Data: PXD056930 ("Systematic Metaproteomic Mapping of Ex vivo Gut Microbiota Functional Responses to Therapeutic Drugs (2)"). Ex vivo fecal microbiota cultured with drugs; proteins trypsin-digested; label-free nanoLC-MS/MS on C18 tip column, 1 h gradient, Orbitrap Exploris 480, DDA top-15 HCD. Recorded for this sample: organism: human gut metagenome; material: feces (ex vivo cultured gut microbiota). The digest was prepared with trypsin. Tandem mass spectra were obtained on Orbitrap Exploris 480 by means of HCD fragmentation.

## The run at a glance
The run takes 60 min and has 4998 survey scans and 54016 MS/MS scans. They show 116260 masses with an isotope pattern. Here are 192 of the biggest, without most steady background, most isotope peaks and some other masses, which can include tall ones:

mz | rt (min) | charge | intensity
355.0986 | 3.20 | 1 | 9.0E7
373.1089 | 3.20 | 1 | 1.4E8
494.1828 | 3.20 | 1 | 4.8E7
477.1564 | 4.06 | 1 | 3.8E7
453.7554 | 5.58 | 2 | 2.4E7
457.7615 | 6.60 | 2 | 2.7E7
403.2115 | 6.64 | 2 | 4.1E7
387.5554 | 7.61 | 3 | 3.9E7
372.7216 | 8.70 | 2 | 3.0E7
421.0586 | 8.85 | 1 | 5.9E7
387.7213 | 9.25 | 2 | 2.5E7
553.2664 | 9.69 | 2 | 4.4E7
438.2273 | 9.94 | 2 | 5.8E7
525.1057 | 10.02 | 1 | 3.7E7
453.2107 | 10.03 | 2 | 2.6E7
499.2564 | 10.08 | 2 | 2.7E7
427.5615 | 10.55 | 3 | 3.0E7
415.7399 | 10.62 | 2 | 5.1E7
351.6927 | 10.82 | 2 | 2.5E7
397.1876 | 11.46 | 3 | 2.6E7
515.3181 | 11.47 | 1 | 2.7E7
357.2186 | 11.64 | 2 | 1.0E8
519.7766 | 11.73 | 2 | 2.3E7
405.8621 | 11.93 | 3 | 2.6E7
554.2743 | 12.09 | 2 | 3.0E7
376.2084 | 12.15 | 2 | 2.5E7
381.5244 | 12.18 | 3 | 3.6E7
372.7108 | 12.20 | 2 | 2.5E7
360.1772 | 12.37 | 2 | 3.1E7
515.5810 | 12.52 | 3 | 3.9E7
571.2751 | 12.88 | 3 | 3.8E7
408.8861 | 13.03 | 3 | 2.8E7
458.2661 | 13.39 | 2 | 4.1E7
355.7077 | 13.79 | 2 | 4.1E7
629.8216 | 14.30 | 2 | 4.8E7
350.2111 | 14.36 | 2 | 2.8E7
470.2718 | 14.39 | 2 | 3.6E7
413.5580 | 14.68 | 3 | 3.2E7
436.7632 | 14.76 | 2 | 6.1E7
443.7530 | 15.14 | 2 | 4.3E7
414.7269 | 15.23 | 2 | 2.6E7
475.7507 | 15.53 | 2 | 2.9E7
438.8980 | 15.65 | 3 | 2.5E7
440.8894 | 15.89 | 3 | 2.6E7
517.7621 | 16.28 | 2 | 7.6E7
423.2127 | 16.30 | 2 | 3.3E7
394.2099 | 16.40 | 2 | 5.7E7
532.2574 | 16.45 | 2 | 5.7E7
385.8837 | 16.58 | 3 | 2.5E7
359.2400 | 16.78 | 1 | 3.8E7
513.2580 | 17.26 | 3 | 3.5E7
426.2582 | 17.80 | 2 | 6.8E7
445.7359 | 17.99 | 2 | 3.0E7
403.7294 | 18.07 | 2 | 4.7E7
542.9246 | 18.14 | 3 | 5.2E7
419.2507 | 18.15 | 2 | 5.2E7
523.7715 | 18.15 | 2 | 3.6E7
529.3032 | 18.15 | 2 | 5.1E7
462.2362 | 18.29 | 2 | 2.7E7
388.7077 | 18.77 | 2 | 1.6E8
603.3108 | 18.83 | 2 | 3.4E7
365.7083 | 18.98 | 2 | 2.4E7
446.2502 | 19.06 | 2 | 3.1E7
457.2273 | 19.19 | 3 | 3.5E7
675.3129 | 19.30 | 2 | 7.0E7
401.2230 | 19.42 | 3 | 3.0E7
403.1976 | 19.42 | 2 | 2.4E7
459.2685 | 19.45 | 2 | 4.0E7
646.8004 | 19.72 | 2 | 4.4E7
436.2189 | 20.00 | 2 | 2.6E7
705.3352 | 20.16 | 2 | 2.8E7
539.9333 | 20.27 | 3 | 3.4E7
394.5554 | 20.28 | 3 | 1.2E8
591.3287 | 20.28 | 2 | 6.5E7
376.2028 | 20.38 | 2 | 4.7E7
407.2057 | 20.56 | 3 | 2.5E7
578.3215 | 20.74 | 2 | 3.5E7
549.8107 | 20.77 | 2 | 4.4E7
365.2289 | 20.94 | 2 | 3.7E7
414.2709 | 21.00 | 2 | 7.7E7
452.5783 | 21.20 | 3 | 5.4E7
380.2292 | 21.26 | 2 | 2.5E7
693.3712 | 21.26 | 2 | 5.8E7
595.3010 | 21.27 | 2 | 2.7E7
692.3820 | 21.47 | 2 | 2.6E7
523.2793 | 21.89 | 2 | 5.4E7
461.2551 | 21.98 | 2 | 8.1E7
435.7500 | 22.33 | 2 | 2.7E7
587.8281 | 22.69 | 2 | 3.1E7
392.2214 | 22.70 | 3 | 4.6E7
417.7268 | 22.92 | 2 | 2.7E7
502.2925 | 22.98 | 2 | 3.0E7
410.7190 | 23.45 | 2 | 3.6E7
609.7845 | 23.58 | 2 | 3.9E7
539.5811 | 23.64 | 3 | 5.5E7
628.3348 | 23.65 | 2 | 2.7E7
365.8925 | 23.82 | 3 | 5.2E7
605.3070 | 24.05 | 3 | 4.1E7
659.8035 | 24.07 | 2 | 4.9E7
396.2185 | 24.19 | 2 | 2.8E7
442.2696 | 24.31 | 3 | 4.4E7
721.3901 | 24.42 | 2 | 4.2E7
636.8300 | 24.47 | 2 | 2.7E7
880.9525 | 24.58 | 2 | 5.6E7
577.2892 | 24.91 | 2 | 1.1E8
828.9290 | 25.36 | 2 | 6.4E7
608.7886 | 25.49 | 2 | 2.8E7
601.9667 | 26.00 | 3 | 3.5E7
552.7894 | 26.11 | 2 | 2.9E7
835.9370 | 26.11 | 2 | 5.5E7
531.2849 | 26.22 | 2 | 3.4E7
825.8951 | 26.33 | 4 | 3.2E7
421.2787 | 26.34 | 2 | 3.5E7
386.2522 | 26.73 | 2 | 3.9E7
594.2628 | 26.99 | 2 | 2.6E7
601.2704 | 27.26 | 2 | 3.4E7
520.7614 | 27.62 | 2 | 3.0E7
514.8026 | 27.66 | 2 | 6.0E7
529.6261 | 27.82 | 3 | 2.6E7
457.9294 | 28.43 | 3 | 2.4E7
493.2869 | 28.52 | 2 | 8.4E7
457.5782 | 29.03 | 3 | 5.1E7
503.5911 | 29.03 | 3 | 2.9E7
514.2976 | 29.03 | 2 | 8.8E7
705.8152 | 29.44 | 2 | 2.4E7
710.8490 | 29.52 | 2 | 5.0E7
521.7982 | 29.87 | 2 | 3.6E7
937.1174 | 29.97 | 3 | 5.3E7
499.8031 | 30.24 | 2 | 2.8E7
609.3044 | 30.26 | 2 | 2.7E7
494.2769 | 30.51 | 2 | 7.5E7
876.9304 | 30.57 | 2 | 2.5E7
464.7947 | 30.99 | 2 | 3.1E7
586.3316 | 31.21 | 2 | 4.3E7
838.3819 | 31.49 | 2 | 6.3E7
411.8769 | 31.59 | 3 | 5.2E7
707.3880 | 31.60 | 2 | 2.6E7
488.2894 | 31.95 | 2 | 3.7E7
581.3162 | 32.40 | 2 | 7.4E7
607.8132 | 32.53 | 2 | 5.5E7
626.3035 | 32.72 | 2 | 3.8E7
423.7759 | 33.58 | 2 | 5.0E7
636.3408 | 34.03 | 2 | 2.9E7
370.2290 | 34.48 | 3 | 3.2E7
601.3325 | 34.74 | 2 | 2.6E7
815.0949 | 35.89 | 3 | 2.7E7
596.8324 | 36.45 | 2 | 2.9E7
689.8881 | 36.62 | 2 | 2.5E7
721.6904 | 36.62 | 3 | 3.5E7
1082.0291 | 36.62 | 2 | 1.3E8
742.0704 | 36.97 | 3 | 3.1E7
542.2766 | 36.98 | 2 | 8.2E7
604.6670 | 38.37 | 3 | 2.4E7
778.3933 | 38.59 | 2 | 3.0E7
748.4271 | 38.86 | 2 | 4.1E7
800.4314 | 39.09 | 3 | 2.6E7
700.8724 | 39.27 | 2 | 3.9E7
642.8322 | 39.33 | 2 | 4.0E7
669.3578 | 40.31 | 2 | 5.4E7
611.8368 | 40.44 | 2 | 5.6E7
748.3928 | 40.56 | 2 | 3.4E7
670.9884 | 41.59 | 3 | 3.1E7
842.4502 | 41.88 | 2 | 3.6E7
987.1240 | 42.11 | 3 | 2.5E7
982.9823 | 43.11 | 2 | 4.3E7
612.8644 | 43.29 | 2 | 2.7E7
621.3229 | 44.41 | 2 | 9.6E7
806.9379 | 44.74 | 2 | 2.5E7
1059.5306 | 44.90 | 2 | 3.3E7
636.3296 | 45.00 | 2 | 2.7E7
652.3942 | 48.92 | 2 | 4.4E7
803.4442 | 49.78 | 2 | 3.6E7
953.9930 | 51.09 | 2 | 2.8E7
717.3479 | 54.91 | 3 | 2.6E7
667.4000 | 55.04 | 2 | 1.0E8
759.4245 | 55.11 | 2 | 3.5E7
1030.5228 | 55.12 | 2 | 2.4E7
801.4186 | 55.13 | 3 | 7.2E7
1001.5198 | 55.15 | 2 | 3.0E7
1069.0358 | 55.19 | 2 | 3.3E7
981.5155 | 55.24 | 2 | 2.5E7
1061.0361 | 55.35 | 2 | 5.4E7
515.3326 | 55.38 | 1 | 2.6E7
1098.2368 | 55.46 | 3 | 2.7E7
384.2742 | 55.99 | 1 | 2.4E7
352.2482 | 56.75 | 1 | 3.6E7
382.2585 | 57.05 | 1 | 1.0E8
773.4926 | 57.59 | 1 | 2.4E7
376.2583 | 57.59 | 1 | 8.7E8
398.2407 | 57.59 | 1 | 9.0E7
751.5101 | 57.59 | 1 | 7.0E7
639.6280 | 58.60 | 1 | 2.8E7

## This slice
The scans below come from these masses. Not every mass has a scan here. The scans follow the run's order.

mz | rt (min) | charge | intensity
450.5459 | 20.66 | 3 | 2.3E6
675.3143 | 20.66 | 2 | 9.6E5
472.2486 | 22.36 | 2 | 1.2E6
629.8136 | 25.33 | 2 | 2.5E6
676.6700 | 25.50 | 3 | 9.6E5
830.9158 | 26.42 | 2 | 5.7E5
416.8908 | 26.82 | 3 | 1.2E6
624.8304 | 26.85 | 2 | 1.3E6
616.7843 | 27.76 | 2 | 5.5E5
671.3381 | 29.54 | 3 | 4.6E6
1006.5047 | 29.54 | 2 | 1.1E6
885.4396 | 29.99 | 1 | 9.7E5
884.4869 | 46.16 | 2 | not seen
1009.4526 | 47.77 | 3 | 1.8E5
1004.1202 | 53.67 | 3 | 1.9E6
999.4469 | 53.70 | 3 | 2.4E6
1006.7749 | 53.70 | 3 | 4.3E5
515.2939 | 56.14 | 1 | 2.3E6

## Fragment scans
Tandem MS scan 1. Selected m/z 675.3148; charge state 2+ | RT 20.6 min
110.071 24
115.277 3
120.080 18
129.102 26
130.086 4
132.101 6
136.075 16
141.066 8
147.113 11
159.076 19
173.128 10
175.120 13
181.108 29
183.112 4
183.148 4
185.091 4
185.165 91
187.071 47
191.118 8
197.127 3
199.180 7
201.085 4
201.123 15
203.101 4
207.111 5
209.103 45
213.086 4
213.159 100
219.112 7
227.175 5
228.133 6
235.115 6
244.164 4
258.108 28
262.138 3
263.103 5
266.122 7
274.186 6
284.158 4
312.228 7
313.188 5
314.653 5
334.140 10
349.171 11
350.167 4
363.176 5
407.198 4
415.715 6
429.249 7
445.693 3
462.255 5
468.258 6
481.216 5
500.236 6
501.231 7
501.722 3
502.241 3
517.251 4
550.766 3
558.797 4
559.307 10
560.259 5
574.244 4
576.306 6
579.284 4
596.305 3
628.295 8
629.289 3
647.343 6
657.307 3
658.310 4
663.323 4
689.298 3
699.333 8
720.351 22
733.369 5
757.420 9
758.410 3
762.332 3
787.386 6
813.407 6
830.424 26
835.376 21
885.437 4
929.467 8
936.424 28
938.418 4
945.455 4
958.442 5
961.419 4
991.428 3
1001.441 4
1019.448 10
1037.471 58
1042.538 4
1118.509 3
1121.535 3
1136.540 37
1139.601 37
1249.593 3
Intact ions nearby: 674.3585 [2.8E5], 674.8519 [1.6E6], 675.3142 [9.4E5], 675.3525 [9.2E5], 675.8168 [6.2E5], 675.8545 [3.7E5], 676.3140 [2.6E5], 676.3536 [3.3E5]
Ranked matches:
1. GEAFDPHQHQAI 0.99
Matched peaks: y1 at 132.101 | y4 at 468.258 | y5 at 596.305 | y6 at 733.369 | y7 at 830.424 | y7^2 at 415.715 | y8 at 945.455 | b2 at 187.071 | b3 at 258.108 | b9 at 1019.448 | b10^2 at 574.244 | y3-18 at 313.188 | y5-17 at 579.284 | y7-17 at 813.407 | y7-17^2 at 407.198 | b9-18 at 1001.441 | a2 at 159.076 | Imm-H at 110.071 | Imm-F at 120.080

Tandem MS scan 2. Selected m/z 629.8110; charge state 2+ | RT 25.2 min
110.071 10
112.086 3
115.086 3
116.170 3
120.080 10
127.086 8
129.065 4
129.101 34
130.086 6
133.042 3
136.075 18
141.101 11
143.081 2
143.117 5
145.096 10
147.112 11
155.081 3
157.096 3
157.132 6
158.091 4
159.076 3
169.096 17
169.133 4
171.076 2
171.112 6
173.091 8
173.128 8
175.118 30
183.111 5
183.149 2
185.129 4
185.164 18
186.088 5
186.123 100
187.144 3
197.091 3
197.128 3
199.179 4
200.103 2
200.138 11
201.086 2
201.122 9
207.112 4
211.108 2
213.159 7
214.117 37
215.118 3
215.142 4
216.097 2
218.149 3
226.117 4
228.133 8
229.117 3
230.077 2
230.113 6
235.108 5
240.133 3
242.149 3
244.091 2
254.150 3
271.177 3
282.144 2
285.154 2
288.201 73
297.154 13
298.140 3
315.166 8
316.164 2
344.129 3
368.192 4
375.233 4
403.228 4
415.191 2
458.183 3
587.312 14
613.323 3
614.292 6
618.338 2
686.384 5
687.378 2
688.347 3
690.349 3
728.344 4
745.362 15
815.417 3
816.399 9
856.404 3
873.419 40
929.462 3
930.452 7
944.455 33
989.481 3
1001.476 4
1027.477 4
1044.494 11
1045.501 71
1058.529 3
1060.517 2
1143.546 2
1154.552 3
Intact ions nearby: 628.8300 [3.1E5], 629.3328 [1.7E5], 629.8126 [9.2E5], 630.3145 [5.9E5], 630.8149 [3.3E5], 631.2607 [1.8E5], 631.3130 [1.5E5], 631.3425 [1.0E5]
Ranked matches:
1. NVTAGANPMDIR 0.99
Matched peaks: y1 at 175.118 | y2 at 288.201 | y3 at 403.228 | y6 at 745.362 | y7 at 816.399 | y8 at 873.419 | y9 at 944.455 | y10 at 1045.501 | b2 at 214.117 | b3 at 315.166 | y1-17 at 158.091 | y2-17 at 271.177 | y5-17 at 614.292 | b2-17 at 197.091 | b3-18 at 297.154 | b3-17 at 298.140 | b4-18 at 368.192 | a2 at 186.123 | int(AG) at 129.065 | int(TA-28) at 145.096 | int(TA-18) at 155.081 | int(TA) at 173.091 | int(VT-28) at 173.128 | int(VT-18) at 183.111 | int(AN) at 186.088 | int(AGA) at 200.103 | int(VT) at 201.122 | int(DI) at 229.117 | int(TAG) at 230.113 | Imm-R-17 at 112.086

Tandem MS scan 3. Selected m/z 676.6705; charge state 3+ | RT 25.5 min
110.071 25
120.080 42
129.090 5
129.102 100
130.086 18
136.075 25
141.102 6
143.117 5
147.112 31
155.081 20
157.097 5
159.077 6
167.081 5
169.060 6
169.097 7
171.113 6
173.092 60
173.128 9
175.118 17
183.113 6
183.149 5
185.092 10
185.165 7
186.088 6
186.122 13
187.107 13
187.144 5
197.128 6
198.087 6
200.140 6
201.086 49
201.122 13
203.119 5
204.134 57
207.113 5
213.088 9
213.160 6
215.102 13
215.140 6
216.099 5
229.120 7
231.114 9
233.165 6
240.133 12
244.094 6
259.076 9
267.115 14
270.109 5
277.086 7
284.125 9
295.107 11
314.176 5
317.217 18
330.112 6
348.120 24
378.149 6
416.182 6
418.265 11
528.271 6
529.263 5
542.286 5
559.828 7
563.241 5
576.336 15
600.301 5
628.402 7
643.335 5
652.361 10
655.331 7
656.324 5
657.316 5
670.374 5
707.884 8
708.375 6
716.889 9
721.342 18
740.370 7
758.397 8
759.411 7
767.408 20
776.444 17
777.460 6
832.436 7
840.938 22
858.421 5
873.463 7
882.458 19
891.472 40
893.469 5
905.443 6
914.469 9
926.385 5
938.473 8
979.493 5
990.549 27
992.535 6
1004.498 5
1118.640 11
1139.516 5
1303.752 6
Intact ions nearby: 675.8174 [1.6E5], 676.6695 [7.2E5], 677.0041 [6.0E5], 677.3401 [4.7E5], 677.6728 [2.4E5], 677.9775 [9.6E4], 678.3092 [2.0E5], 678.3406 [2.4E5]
Ranked matches:
1. AEM(+15.99)FTEGQKVDVTGTTIGK 0.99
Matched peaks: y1 at 147.112 | y2 at 204.134 | y3 at 317.217 | y4 at 418.265 | y6 at 576.336 | y8 at 776.444 | y9 at 891.472 | y10 at 990.549 | y11 at 1118.640 | y11^2 at 559.828 | y13^2 at 652.361 | y14^2 at 716.889 | y15^2 at 767.408 | y16^2 at 840.938 | y17^2 at 914.469 | b2 at 201.086 | b3 at 348.120 | y1-18 at 129.102 | y1-17 at 130.086 | y2-18 at 186.122 | y2-17 at 187.107 | y4-17^2 at 201.122 | y8-17 at 759.411 | y9-18 at 873.463 | y14-18^2 at 707.884 | y14-17^2 at 708.375 | y15-18^2 at 758.397 | y16-17^2 at 832.436 | y17-64^2 at 882.458 | y17-18^2 at 905.443 | b3-64 at 284.125 | b3-18 at 330.112 | a2 at 173.092 | precursor-64^3 at 655.331 | int(IG-28) at 143.117 | int(TG) at 159.077 | int(IG) at 171.113 | int(GQ) at 186.088 | int(TI-28) at 187.144 | int(TI-18) at 197.128 | int(VD) at 215.102 | int(TI) at 215.140 | int(EM(+15.99)-18) at 259.076 | int(EM(+15.99)) at 277.086 | Imm-F at 120.080

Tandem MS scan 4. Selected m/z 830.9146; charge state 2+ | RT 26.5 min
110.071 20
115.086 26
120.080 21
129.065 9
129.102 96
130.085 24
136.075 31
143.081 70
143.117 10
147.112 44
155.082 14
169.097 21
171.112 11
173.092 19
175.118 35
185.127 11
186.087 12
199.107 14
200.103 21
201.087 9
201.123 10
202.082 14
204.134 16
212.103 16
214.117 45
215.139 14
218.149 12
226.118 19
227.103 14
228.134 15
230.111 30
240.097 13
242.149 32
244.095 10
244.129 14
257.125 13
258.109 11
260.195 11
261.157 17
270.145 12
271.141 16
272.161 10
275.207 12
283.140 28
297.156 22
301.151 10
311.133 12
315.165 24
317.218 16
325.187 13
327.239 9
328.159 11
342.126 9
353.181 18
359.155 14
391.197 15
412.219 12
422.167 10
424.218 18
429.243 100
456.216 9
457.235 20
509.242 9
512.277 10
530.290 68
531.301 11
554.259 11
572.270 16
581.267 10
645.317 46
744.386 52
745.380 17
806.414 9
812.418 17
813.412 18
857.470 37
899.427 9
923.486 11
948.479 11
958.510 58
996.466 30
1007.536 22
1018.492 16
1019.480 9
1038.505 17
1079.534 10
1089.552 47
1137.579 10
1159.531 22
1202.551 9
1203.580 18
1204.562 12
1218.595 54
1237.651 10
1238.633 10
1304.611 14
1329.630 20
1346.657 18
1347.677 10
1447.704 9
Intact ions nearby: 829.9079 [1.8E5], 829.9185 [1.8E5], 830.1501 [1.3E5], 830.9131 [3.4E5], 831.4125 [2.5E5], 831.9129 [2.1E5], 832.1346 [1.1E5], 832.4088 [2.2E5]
Ranked matches:
1. AAATQEMTLVDTPNAK 0.99
Matched peaks: y1 at 147.112 | y2 at 218.149 | y4 at 429.243 | y5 at 530.290 | y6 at 645.317 | y7 at 744.386 | y8 at 857.470 | y9 at 958.510 | y10 at 1089.552 | y11 at 1218.595 | y12 at 1346.657 | y13 at 1447.704 | b2 at 143.081 | b3 at 214.117 | b4 at 315.165 | b6 at 572.270 | b13 at 1329.630 | y1-18 at 129.102 | y1-17 at 130.085 | y2-17 at 201.123 | y4-17 at 412.219 | y5-18 at 512.277 | b4-18 at 297.156 | b6-18 at 554.259 | b9-18 at 899.427 | a2 at 115.086 | int(AT-18) at 155.082 | int(TP-28) at 171.112 | int(AT) at 173.092 | int(NA) at 186.087 | int(TP) at 199.107 | int(PN) at 212.103 | int(TL) at 215.139 | int(AAT-18) at 226.118 | int(TQ) at 230.111 | int(QE-18) at 240.097 | int(AAT) at 244.129 | int(QE) at 258.109 | int(PNA) at 283.140 | int(ATQ) at 301.151 | int(TQE) at 359.155

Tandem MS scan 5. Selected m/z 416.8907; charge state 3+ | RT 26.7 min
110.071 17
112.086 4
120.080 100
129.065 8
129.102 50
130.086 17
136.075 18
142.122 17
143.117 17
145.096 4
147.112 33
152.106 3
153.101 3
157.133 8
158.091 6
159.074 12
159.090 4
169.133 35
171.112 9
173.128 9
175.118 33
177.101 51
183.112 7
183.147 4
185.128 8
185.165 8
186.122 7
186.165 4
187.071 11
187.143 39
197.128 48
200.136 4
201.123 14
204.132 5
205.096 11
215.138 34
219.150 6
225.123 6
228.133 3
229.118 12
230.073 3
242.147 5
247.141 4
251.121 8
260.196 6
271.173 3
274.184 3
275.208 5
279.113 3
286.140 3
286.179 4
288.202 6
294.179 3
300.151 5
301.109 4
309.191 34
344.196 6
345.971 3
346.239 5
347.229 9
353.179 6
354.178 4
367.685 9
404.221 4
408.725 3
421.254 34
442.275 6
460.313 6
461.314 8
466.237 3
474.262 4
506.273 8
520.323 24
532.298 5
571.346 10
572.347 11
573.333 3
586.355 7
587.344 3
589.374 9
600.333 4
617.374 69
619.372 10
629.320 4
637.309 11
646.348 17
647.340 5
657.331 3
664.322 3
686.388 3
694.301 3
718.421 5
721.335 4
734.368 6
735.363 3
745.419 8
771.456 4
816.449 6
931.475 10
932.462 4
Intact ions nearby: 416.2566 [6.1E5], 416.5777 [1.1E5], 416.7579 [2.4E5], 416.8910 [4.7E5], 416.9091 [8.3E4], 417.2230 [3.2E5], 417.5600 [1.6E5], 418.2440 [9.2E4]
Ranked matches:
1. GFIDAVNDAAKK 0.99
Matched peaks: y1 at 147.112 | y2 at 275.208 | y3 at 346.239 | y5 at 532.298 | y6 at 646.348 | y7 at 745.419 | y8 at 816.449 | y8^2 at 408.725 | y9 at 931.475 | y9^2 at 466.237 | b2 at 205.096 | y1-18 at 129.102 | y1-17 at 130.086 | y6-17 at 629.320 | a2 at 177.101 | int(AAK) at 271.173 | int(DAV) at 286.140 | int(IDA) at 300.151 | Imm-F at 120.080

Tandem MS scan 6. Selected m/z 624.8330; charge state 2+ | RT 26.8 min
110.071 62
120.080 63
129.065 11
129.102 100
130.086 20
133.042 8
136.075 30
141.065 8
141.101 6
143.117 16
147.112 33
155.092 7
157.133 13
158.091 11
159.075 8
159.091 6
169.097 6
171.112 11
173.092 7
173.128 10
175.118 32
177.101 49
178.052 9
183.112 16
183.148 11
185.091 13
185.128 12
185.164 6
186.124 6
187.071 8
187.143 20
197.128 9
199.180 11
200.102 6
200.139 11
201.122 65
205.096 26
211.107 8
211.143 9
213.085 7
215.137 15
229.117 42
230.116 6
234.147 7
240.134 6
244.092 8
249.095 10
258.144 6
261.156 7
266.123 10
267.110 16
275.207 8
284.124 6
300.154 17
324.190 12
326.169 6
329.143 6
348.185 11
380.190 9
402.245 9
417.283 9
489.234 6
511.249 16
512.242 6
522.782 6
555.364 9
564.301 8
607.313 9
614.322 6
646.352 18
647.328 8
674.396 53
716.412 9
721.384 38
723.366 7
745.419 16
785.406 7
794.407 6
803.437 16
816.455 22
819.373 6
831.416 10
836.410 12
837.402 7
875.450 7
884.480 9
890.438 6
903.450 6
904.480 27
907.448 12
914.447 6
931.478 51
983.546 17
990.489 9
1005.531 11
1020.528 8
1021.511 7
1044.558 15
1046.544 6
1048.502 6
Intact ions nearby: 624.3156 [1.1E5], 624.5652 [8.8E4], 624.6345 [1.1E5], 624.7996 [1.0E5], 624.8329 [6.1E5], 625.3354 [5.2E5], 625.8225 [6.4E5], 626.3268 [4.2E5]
The same neutral mass as scan 5, at another charge and at about the same time. Recurring here: scan 5's b2, y1, y2, y6, y7, y8 and y9.
Ranked matches:
1. GFIDAVNDAAKK 0.99
Matched peaks: y1 at 147.112 | y2 at 275.207 | y4 at 417.283 | y6 at 646.352 | y7 at 745.419 | y8 at 816.455 | y9 at 931.478 | y10 at 1044.558 | y10^2 at 522.782 | b2 at 205.096 | y1-18 at 129.102 | y1-17 at 130.086 | y9-17 at 914.447 | a2 at 177.101 | int(IDA) at 300.154 | int(VND) at 329.143 | Imm-F at 120.080

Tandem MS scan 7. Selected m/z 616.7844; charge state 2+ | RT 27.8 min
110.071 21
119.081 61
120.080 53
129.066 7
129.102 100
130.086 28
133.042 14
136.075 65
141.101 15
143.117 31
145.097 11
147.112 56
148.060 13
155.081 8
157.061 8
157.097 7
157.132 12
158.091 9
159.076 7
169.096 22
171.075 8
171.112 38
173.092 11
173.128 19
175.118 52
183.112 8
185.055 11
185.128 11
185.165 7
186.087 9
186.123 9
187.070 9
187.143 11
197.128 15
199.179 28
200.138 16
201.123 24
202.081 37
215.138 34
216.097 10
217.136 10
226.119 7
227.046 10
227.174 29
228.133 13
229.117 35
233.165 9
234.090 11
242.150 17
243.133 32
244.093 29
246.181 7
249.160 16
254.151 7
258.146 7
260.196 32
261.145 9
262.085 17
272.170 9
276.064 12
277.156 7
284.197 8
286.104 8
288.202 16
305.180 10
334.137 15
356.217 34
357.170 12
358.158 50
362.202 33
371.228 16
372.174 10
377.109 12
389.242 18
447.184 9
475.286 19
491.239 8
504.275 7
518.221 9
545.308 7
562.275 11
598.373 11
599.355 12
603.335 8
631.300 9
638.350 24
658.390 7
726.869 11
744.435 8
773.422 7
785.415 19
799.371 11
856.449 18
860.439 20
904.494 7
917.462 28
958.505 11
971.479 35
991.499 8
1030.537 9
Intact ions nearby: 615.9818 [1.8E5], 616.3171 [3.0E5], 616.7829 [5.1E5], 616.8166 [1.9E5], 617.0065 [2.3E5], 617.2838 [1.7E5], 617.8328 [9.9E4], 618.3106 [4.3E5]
Ranked matches:
1. TC(+57.02)DAFYIGGTK 0.99
Matched peaks: y1 at 147.112 | y3 at 305.180 | y4 at 362.202 | y5 at 475.286 | y6 at 638.350 | y7 at 785.415 | y8 at 856.449 | y9 at 971.479 | b2 at 262.085 | b3 at 377.109 | y1-18 at 129.102 | y1-17 at 130.086 | a2 at 234.090 | int(GGT) at 216.097 | int(IGG) at 228.133 | int(DAF) at 334.137 | Imm-F at 120.080 | Imm-C(cam) at 133.042 | Imm-Y at 136.075

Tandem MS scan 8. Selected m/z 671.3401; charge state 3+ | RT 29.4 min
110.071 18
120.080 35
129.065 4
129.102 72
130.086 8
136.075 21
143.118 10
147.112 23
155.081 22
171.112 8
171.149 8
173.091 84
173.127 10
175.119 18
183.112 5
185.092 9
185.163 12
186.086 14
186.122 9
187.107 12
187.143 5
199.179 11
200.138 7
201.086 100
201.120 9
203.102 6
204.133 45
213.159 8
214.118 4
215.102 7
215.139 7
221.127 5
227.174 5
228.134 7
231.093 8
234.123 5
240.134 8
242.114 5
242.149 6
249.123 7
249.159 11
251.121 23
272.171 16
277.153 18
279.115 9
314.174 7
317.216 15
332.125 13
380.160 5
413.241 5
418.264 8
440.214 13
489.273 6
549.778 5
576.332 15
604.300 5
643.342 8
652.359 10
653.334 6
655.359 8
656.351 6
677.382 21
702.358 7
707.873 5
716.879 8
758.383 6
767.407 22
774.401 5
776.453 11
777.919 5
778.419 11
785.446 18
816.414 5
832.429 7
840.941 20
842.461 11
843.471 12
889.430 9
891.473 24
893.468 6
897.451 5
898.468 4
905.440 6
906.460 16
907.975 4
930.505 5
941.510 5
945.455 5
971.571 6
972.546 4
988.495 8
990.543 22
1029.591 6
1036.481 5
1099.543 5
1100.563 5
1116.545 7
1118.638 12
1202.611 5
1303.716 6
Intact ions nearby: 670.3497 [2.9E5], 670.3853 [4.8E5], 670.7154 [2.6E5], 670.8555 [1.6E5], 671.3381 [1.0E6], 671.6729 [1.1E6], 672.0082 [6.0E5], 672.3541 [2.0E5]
Compared with scan 3, the neutral mass is about 15.99 Da lighter. Recurring here: that scan's y8, y9, y10, y11, y13^2, y14^2, y15^2 and y16^2. Shifted by that mass, divided by the ion's charge: that scan's b3 to 332.125, y17^2 to 906.460.
Ranked matches:
1. AEMFTEGQKVDVTGTTIGK 0.99
Matched peaks: y1 at 147.112 | y2 at 204.133 | y3 at 317.216 | y4 at 418.264 | y6 at 576.332 | y7 at 677.382 | y8 at 776.453 | y9 at 891.473 | y10 at 990.543 | y11 at 1118.638 | y13 at 1303.716 | y13^2 at 652.359 | y14^2 at 716.879 | y15^2 at 767.407 | y16^2 at 840.941 | y17^2 at 906.460 | b2 at 201.086 | b3 at 332.125 | y1-18 at 129.102 | y1-17 at 130.086 | y2-18 at 186.122 | y2-17 at 187.107 | y4-17^2 at 201.120 | y14-18^2 at 707.873 | y16-17^2 at 832.429 | y17-18^2 at 897.451 | a2 at 173.091 | int(IG-28) at 143.118 | int(IG) at 171.112 | int(TT-18) at 185.092 | int(GQ) at 186.086 | int(TI-28) at 187.143 | int(TT) at 203.102 | int(VD) at 215.102 | int(TI) at 215.139 | int(FT-28) at 221.127 | int(FT) at 249.123 | int(MF-28) at 251.121 | int(MF) at 279.115 | int(MFT) at 380.160 | Imm-F at 120.080

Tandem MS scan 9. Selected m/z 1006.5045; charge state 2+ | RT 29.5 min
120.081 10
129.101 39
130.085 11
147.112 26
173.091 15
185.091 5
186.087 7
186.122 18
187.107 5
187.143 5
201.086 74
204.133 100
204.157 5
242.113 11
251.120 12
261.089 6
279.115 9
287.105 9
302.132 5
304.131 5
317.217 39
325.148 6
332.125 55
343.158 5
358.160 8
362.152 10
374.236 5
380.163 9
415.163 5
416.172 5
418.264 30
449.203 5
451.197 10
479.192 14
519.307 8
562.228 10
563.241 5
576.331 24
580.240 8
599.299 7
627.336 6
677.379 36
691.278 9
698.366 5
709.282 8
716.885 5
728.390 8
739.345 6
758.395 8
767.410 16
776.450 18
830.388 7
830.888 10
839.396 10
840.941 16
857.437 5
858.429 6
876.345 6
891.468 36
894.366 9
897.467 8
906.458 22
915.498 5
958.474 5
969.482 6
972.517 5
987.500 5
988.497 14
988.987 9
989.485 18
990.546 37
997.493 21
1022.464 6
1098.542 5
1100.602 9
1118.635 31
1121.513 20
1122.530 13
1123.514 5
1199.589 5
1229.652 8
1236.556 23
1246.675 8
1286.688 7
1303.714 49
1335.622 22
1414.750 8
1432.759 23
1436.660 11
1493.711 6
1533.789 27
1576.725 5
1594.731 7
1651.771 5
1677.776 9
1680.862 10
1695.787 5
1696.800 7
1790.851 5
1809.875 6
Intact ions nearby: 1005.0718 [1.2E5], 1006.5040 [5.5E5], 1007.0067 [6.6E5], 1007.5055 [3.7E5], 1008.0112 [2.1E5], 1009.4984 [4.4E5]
Same neutral mass as scan 8, at another charge and at about the same time. The peaks in common include that scan's y9, y10, y11, y13, y14^2, y15^2, y16^2 and y17^2.
Ranked matches:
1. AEMFTEGQKVDVTGTTIGK 0.99
Matched peaks: y1 at 147.112 | y2 at 204.133 | y3 at 317.217 | y4 at 418.264 | y5 at 519.307 | y6 at 576.331 | y7 at 677.379 | y8 at 776.450 | y9 at 891.468 | y10 at 990.546 | y11 at 1118.635 | y12 at 1246.675 | y13 at 1303.714 | y14 at 1432.759 | y14^2 at 716.885 | y15 at 1533.789 | y15^2 at 767.410 | y16 at 1680.862 | y16^2 at 840.941 | y17^2 at 906.458 | b2 at 201.086 | b3 at 332.125 | b4 at 479.192 | b5 at 580.240 | b6 at 709.282 | b8 at 894.366 | b9 at 1022.464 | b10 at 1121.513 | b11 at 1236.556 | b12 at 1335.622 | b13 at 1436.660 | b15 at 1594.731 | b16 at 1695.787 | y1-18 at 129.101 | y1-17 at 130.085 | y2-18 at 186.122 | y2-17 at 187.107 | y10-18 at 972.517 | y12-17 at 1229.652 | y13-17 at 1286.688 | y14-18 at 1414.750 | y15-18^2 at 758.395 | y17-18^2 at 897.467 | b5-18 at 562.228 | b6-18 at 691.278 | b8-18 at 876.345 | b15-18 at 1576.725 | b16-18 at 1677.776 | b16-18^2 at 839.396 | b17-18 at 1790.851 | a2 at 173.091 | a3 at 304.131 | a4 at 451.197 | precursor-18^2 at 997.493 | int(GQ) at 186.087 | int(MF-28) at 251.120 | int(EM) at 261.089 | int(MF) at 279.115 | int(MFT-18) at 362.152 | int(MFT) at 380.163 | int(TEGQ) at 416.172 | Imm-F at 120.081 | b16 isotope at 1696.800

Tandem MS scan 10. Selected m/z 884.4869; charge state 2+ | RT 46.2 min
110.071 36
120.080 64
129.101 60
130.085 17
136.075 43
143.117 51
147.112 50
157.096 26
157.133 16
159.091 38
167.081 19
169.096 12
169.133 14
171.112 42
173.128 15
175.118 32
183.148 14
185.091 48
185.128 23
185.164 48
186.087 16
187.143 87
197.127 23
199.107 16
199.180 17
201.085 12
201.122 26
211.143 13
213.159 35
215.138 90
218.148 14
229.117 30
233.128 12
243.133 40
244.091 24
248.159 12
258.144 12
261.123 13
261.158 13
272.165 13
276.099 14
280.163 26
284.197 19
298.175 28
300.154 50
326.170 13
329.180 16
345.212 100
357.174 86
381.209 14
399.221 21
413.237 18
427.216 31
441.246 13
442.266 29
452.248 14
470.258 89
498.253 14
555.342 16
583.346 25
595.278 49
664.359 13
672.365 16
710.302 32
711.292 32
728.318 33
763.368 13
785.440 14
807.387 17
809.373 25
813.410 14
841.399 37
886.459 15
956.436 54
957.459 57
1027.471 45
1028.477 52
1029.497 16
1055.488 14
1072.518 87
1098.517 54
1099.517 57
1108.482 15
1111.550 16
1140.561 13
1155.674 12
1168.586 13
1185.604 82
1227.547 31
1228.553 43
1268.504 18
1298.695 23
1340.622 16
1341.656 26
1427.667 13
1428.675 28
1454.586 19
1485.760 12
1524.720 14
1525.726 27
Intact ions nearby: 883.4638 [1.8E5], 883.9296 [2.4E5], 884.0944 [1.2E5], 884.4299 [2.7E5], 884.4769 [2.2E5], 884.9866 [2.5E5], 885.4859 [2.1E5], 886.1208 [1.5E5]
Ranked matches:
1. GIIDAILN(+0.98)GDINNVPTK 0.90
Matched peaks: y1 at 147.112 | y2 at 248.159 | y3 at 345.212 | y6 at 672.365 | y7 at 785.440 | y10 at 1072.518 | y11 at 1185.604 | y12 at 1298.695 | b2 at 171.112 | b3 at 284.197 | b4 at 399.221 | b5 at 470.258 | b6 at 583.346 | y1-18 at 129.101 | y1-17 at 130.085 | y10-17 at 1055.488 | y11-17 at 1168.586 | b4-18 at 381.209 | b5-18 at 452.248 | a2 at 143.117 | a5 at 442.266 | int(VPT-18) at 280.163 | int(VPT) at 298.175 | int(IDA) at 300.154 | int(IIDA) at 413.237 | int(INNV) at 441.246

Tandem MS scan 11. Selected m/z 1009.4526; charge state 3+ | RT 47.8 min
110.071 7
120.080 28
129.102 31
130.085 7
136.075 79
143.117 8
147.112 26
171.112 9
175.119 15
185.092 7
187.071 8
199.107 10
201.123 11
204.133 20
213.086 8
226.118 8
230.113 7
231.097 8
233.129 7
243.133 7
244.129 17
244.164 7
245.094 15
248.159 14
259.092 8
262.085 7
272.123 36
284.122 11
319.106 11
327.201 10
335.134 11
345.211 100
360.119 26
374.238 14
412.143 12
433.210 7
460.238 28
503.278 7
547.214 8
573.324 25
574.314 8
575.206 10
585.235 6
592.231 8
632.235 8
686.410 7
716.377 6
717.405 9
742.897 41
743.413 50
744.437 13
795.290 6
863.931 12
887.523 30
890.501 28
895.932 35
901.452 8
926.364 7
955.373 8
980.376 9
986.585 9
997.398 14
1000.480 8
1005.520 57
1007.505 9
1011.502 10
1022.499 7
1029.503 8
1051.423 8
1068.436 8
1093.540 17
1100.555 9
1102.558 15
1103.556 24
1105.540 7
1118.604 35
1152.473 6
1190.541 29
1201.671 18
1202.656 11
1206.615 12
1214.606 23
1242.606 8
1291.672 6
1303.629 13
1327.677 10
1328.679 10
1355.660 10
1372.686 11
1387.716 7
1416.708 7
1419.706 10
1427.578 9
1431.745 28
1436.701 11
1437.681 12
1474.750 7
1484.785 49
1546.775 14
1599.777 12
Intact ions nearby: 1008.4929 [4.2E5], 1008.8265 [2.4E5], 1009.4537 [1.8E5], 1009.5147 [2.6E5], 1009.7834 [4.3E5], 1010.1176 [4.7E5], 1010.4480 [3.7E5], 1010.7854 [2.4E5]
Ranked matches: not identified

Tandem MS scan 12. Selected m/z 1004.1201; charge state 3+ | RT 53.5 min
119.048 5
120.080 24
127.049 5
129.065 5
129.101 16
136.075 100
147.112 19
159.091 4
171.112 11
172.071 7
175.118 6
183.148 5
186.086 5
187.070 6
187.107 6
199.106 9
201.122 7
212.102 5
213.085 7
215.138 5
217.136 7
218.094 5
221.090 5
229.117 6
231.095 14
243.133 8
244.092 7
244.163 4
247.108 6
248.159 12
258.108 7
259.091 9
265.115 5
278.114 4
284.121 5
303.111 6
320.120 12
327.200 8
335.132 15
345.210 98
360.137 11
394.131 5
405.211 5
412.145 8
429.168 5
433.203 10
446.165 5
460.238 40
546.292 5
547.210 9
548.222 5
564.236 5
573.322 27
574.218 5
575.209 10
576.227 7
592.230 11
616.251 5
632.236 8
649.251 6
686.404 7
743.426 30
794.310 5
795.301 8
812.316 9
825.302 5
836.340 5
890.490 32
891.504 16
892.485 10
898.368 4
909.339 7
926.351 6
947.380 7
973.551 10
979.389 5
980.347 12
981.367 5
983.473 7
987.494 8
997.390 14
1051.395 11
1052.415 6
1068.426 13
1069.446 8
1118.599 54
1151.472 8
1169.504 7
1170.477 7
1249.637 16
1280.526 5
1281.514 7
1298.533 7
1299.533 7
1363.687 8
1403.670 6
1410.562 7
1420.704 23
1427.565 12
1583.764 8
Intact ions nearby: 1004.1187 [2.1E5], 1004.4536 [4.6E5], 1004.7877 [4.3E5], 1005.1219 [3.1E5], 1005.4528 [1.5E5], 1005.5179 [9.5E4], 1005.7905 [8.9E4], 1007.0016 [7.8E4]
Ranked matches: unassigned

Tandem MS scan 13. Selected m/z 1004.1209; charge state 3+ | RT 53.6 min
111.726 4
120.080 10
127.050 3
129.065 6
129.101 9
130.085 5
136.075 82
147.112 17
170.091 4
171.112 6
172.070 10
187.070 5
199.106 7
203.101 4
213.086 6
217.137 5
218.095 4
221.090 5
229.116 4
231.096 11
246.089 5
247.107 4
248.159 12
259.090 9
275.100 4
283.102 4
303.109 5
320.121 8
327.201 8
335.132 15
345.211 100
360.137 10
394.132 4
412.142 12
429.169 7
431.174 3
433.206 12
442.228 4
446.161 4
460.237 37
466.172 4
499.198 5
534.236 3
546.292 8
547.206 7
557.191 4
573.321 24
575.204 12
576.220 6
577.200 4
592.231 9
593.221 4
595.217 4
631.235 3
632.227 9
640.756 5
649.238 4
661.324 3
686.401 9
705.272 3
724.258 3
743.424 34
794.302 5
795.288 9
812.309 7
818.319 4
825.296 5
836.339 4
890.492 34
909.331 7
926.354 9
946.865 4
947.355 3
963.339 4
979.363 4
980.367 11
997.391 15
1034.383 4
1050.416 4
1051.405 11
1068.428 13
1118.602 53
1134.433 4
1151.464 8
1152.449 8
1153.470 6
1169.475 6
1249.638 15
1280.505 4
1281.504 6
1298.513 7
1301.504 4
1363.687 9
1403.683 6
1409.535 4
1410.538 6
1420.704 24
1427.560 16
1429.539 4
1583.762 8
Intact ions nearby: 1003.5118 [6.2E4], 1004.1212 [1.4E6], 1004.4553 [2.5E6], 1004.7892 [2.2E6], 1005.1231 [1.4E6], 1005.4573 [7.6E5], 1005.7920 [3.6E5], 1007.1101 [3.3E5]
Ranked matches: none found

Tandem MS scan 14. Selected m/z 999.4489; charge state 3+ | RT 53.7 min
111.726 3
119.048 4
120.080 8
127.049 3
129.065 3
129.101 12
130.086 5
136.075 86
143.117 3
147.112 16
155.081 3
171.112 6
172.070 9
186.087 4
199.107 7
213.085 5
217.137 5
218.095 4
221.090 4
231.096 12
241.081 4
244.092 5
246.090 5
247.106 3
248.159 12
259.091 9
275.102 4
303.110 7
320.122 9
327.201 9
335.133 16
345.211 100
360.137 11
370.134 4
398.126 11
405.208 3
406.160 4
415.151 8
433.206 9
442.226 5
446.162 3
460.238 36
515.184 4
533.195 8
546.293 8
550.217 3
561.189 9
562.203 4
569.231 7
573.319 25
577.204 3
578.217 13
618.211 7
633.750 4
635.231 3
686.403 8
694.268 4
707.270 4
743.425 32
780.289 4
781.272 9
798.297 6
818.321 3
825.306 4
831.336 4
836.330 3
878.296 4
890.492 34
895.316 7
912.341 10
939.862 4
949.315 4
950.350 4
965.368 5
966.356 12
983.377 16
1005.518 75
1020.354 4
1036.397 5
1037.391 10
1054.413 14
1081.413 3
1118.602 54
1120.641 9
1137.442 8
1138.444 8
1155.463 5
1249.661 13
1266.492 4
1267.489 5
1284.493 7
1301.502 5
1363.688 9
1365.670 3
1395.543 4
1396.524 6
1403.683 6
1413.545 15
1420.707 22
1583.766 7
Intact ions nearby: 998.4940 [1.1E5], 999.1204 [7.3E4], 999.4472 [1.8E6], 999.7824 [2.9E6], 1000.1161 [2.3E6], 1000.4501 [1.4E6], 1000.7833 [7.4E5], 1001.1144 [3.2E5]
Ranked matches:
1. AGDGNYGYNAATEEYGNMIDFGILDPTK 0.99
Matched peaks: y1 at 147.112 | y2 at 248.159 | y3 at 345.211 | y4 at 460.238 | y5 at 573.319 | y6 at 686.403 | y7 at 743.425 | y8 at 890.492 | y9 at 1005.518 | y10 at 1118.602 | y12 at 1363.688 | y13 at 1420.707 | y14 at 1583.766 | b2 at 129.065 | b3 at 244.092 | b5 at 415.151 | b6 at 578.217 | b7 at 635.231 | b8 at 798.297 | b9 at 912.341 | b10 at 983.377 | b11 at 1054.413 | b12 at 1155.463 | b13 at 1284.493 | b14 at 1413.545 | y1-18 at 129.101 | y1-17 at 130.086 | y3-18 at 327.201 | y4-18 at 442.226 | y13-17 at 1403.683 | b5-17 at 398.126 | b6-17 at 561.189 | b7-17 at 618.211 | b8-18 at 780.289 | b8-17 at 781.272 | b9-17 at 895.316 | b10-18 at 965.368 | b10-17 at 966.356 | b11-18 at 1036.397 | b11-17 at 1037.391 | b12-18 at 1137.442 | b12-17 at 1138.444 | b13-18 at 1266.492 | b13-17 at 1267.489 | b14-18 at 1395.543 | b14-17 at 1396.524 | int(GI-28) at 143.117 | int(GI) at 171.112 | int(GN) at 172.070 | int(NA) at 186.087 | int(PT) at 199.107 | int(DP) at 213.085 | int(NM-28) at 218.095 | int(YG) at 221.090 | int(TE) at 231.096 | int(EE-18) at 241.081 | int(NM) at 246.090 | int(EE) at 259.091 | int(GNM) at 303.110 | int(DFG) at 320.122 | int(GNY) at 335.133 | int(TEE) at 360.137 | int(IDFG) at 433.206 | Imm-F at 120.080 | Imm-Y at 136.075

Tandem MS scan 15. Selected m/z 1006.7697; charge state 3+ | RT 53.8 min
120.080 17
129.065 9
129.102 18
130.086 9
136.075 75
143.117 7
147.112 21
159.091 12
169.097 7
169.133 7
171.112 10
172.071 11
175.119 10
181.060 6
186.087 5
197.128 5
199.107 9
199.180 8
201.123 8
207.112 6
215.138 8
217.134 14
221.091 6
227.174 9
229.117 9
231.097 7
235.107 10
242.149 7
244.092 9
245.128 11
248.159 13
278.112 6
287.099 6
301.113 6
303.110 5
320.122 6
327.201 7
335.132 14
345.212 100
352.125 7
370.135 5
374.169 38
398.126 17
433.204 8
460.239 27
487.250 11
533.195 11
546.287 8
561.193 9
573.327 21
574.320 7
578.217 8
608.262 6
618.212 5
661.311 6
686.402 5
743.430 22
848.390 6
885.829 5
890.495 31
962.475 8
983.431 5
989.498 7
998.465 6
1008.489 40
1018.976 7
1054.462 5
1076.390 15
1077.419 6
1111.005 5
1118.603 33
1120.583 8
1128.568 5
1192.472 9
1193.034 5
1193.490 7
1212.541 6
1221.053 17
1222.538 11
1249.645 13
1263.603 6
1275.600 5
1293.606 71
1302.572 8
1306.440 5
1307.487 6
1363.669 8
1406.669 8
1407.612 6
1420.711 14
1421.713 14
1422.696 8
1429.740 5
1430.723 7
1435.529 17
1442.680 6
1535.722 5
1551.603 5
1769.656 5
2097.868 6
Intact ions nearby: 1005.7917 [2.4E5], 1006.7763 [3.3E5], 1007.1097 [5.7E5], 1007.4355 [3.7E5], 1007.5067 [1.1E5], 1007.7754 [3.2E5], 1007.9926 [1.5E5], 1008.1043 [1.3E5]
Relative to scan 14, this peptide measures about 21.96 Da heavier. Shared peaks include scan 14's y3, y4, y5, y6, y7, y8, y10 and y13. Shifted by that mass: scan 14's b14 to 1435.529.
Ranked matches:
1. AGDGNYGYNAATEEYGNMIDFGILDPTK and a sodium ion in place of a proton (+21.982 Da), position not fixed by the fragments 0.90
Matched peaks: y1 at 147.112 | y2 at 248.159 | y3 at 345.212 | y4 at 460.239 | y5 at 573.327 | y6 at 686.402 | y7 at 743.430 | y8 at 890.495 | y10 at 1118.603 | y11 at 1249.645 | y13 at 1420.711 | y20^2 at 1111.005 | y22^2 at 1221.053 | y23^2 at 1302.572 | b2 at 129.065 | b3 at 244.092 | b4 at 301.113 | b6 at 578.217 | b14 at 1435.529 | b17 at 1769.656 | y1-18 at 129.102 | y1-17 at 130.086 | y3-18 at 327.201 | y15-17^2 at 848.390 | y22-17^2 at 1212.541 | b5-17 at 398.126 | b6-17 at 561.193 | b7-17 at 618.212 | int(GI-28) at 143.117 | int(GI) at 171.112 | int(GN) at 172.071 | int(NA) at 186.087 | int(PT) at 199.107 | int(IL-28) at 199.180 | int(ID-28) at 201.123 | int(YG) at 221.091 | int(IL) at 227.174 | int(ID) at 229.117 | int(NY) at 278.112 | int(DGN) at 287.099 | int(GNM) at 303.110 | int(DFG) at 320.122 | int(GNY) at 335.132 | int(IDFG) at 433.204 | Imm-F at 120.080 | Imm-Y at 136.075 | y13 isotope at 1421.713

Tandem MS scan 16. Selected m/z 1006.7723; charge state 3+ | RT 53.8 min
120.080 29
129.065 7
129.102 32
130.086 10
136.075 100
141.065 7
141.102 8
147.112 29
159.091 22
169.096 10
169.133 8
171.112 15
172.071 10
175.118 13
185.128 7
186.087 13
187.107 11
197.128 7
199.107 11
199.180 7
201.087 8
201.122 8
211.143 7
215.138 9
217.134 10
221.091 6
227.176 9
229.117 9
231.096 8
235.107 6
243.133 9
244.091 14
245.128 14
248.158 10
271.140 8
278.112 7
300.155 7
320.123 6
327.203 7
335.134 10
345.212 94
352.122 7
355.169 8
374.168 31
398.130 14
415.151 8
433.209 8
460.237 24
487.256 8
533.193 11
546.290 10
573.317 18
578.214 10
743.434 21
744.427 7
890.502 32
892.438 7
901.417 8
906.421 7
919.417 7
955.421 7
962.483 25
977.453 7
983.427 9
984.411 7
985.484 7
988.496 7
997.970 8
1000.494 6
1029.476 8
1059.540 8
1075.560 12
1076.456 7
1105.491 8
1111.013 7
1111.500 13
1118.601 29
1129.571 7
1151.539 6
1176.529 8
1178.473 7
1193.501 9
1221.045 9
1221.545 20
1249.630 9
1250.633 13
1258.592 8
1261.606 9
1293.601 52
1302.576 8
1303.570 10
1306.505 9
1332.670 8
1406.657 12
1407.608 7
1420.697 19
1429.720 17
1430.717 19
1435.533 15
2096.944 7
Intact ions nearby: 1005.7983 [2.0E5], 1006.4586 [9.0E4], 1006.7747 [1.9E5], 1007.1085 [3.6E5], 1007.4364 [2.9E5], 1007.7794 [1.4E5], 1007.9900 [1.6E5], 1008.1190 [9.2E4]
Same precursor as scan 15 and at about the same time. The peaks in common include that scan's y7, y8, y10, y11, y13, y20^2, y22^2 and y23^2.
Ranked matches:
1. AGDGNYGYNAATEEYGNMIDFGILDPTK and a sodium ion in place of a proton (+21.982 Da), position not fixed by the fragments 0.90
Matched peaks: y1 at 147.112 | y2 at 248.158 | y3 at 345.212 | y4 at 460.237 | y5 at 573.317 | y7 at 743.434 | y8 at 890.502 | y10 at 1118.601 | y11 at 1249.630 | y13 at 1420.697 | y20^2 at 1111.013 | y22^2 at 1221.045 | y23^2 at 1302.576 | b2 at 129.065 | b3 at 244.091 | b5 at 415.151 | b6 at 578.214 | b13 at 1306.505 | b14 at 1435.533 | y1-18 at 129.102 | y1-17 at 130.086 | y3-18 at 327.203 | y9-17 at 988.496 | b5-17 at 398.130 | int(GI) at 171.112 | int(GN) at 172.071 | int(NA) at 186.087 | int(PT) at 199.107 | int(IL-28) at 199.180 | int(ID-28) at 201.122 | int(YG) at 221.091 | int(IL) at 227.176 | int(ID) at 229.117 | int(NY) at 278.112 | int(DFG) at 320.123 | int(GNY) at 335.134 | int(IDFG) at 433.209 | Imm-F at 120.080 | Imm-Y at 136.075 | y22^2 isotope at 1221.545 | y11 isotope at 1250.633

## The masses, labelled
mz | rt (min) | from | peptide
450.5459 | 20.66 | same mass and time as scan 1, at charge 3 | GEAFDPHQHQAI
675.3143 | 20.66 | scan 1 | GEAFDPHQHQAI
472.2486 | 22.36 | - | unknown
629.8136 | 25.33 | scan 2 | NVTAGANPMDIR
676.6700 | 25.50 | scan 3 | AEM(+15.99)FTEGQKVDVTGTTIGK
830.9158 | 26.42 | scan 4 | AAATQEMTLVDTPNAK
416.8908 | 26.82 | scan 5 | GFIDAVNDAAKK
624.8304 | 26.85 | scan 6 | GFIDAVNDAAKK
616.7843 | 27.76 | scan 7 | TC(+57.02)DAFYIGGTK
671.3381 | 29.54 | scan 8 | AEMFTEGQKVDVTGTTIGK
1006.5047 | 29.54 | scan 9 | AEMFTEGQKVDVTGTTIGK
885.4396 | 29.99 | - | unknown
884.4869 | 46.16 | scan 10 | GIIDAILN(+0.98)GDINNVPTK
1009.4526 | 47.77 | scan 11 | unknown
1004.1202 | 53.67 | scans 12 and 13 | unknown
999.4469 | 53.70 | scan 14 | AGDGNYGYNAATEEYGNMIDFGILDPTK
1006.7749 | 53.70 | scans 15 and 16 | AGDGNYGYNAATEEYGNMIDFGILDPTK with a sodium ion in place of a proton (+21.982 Da) (unlocalised)
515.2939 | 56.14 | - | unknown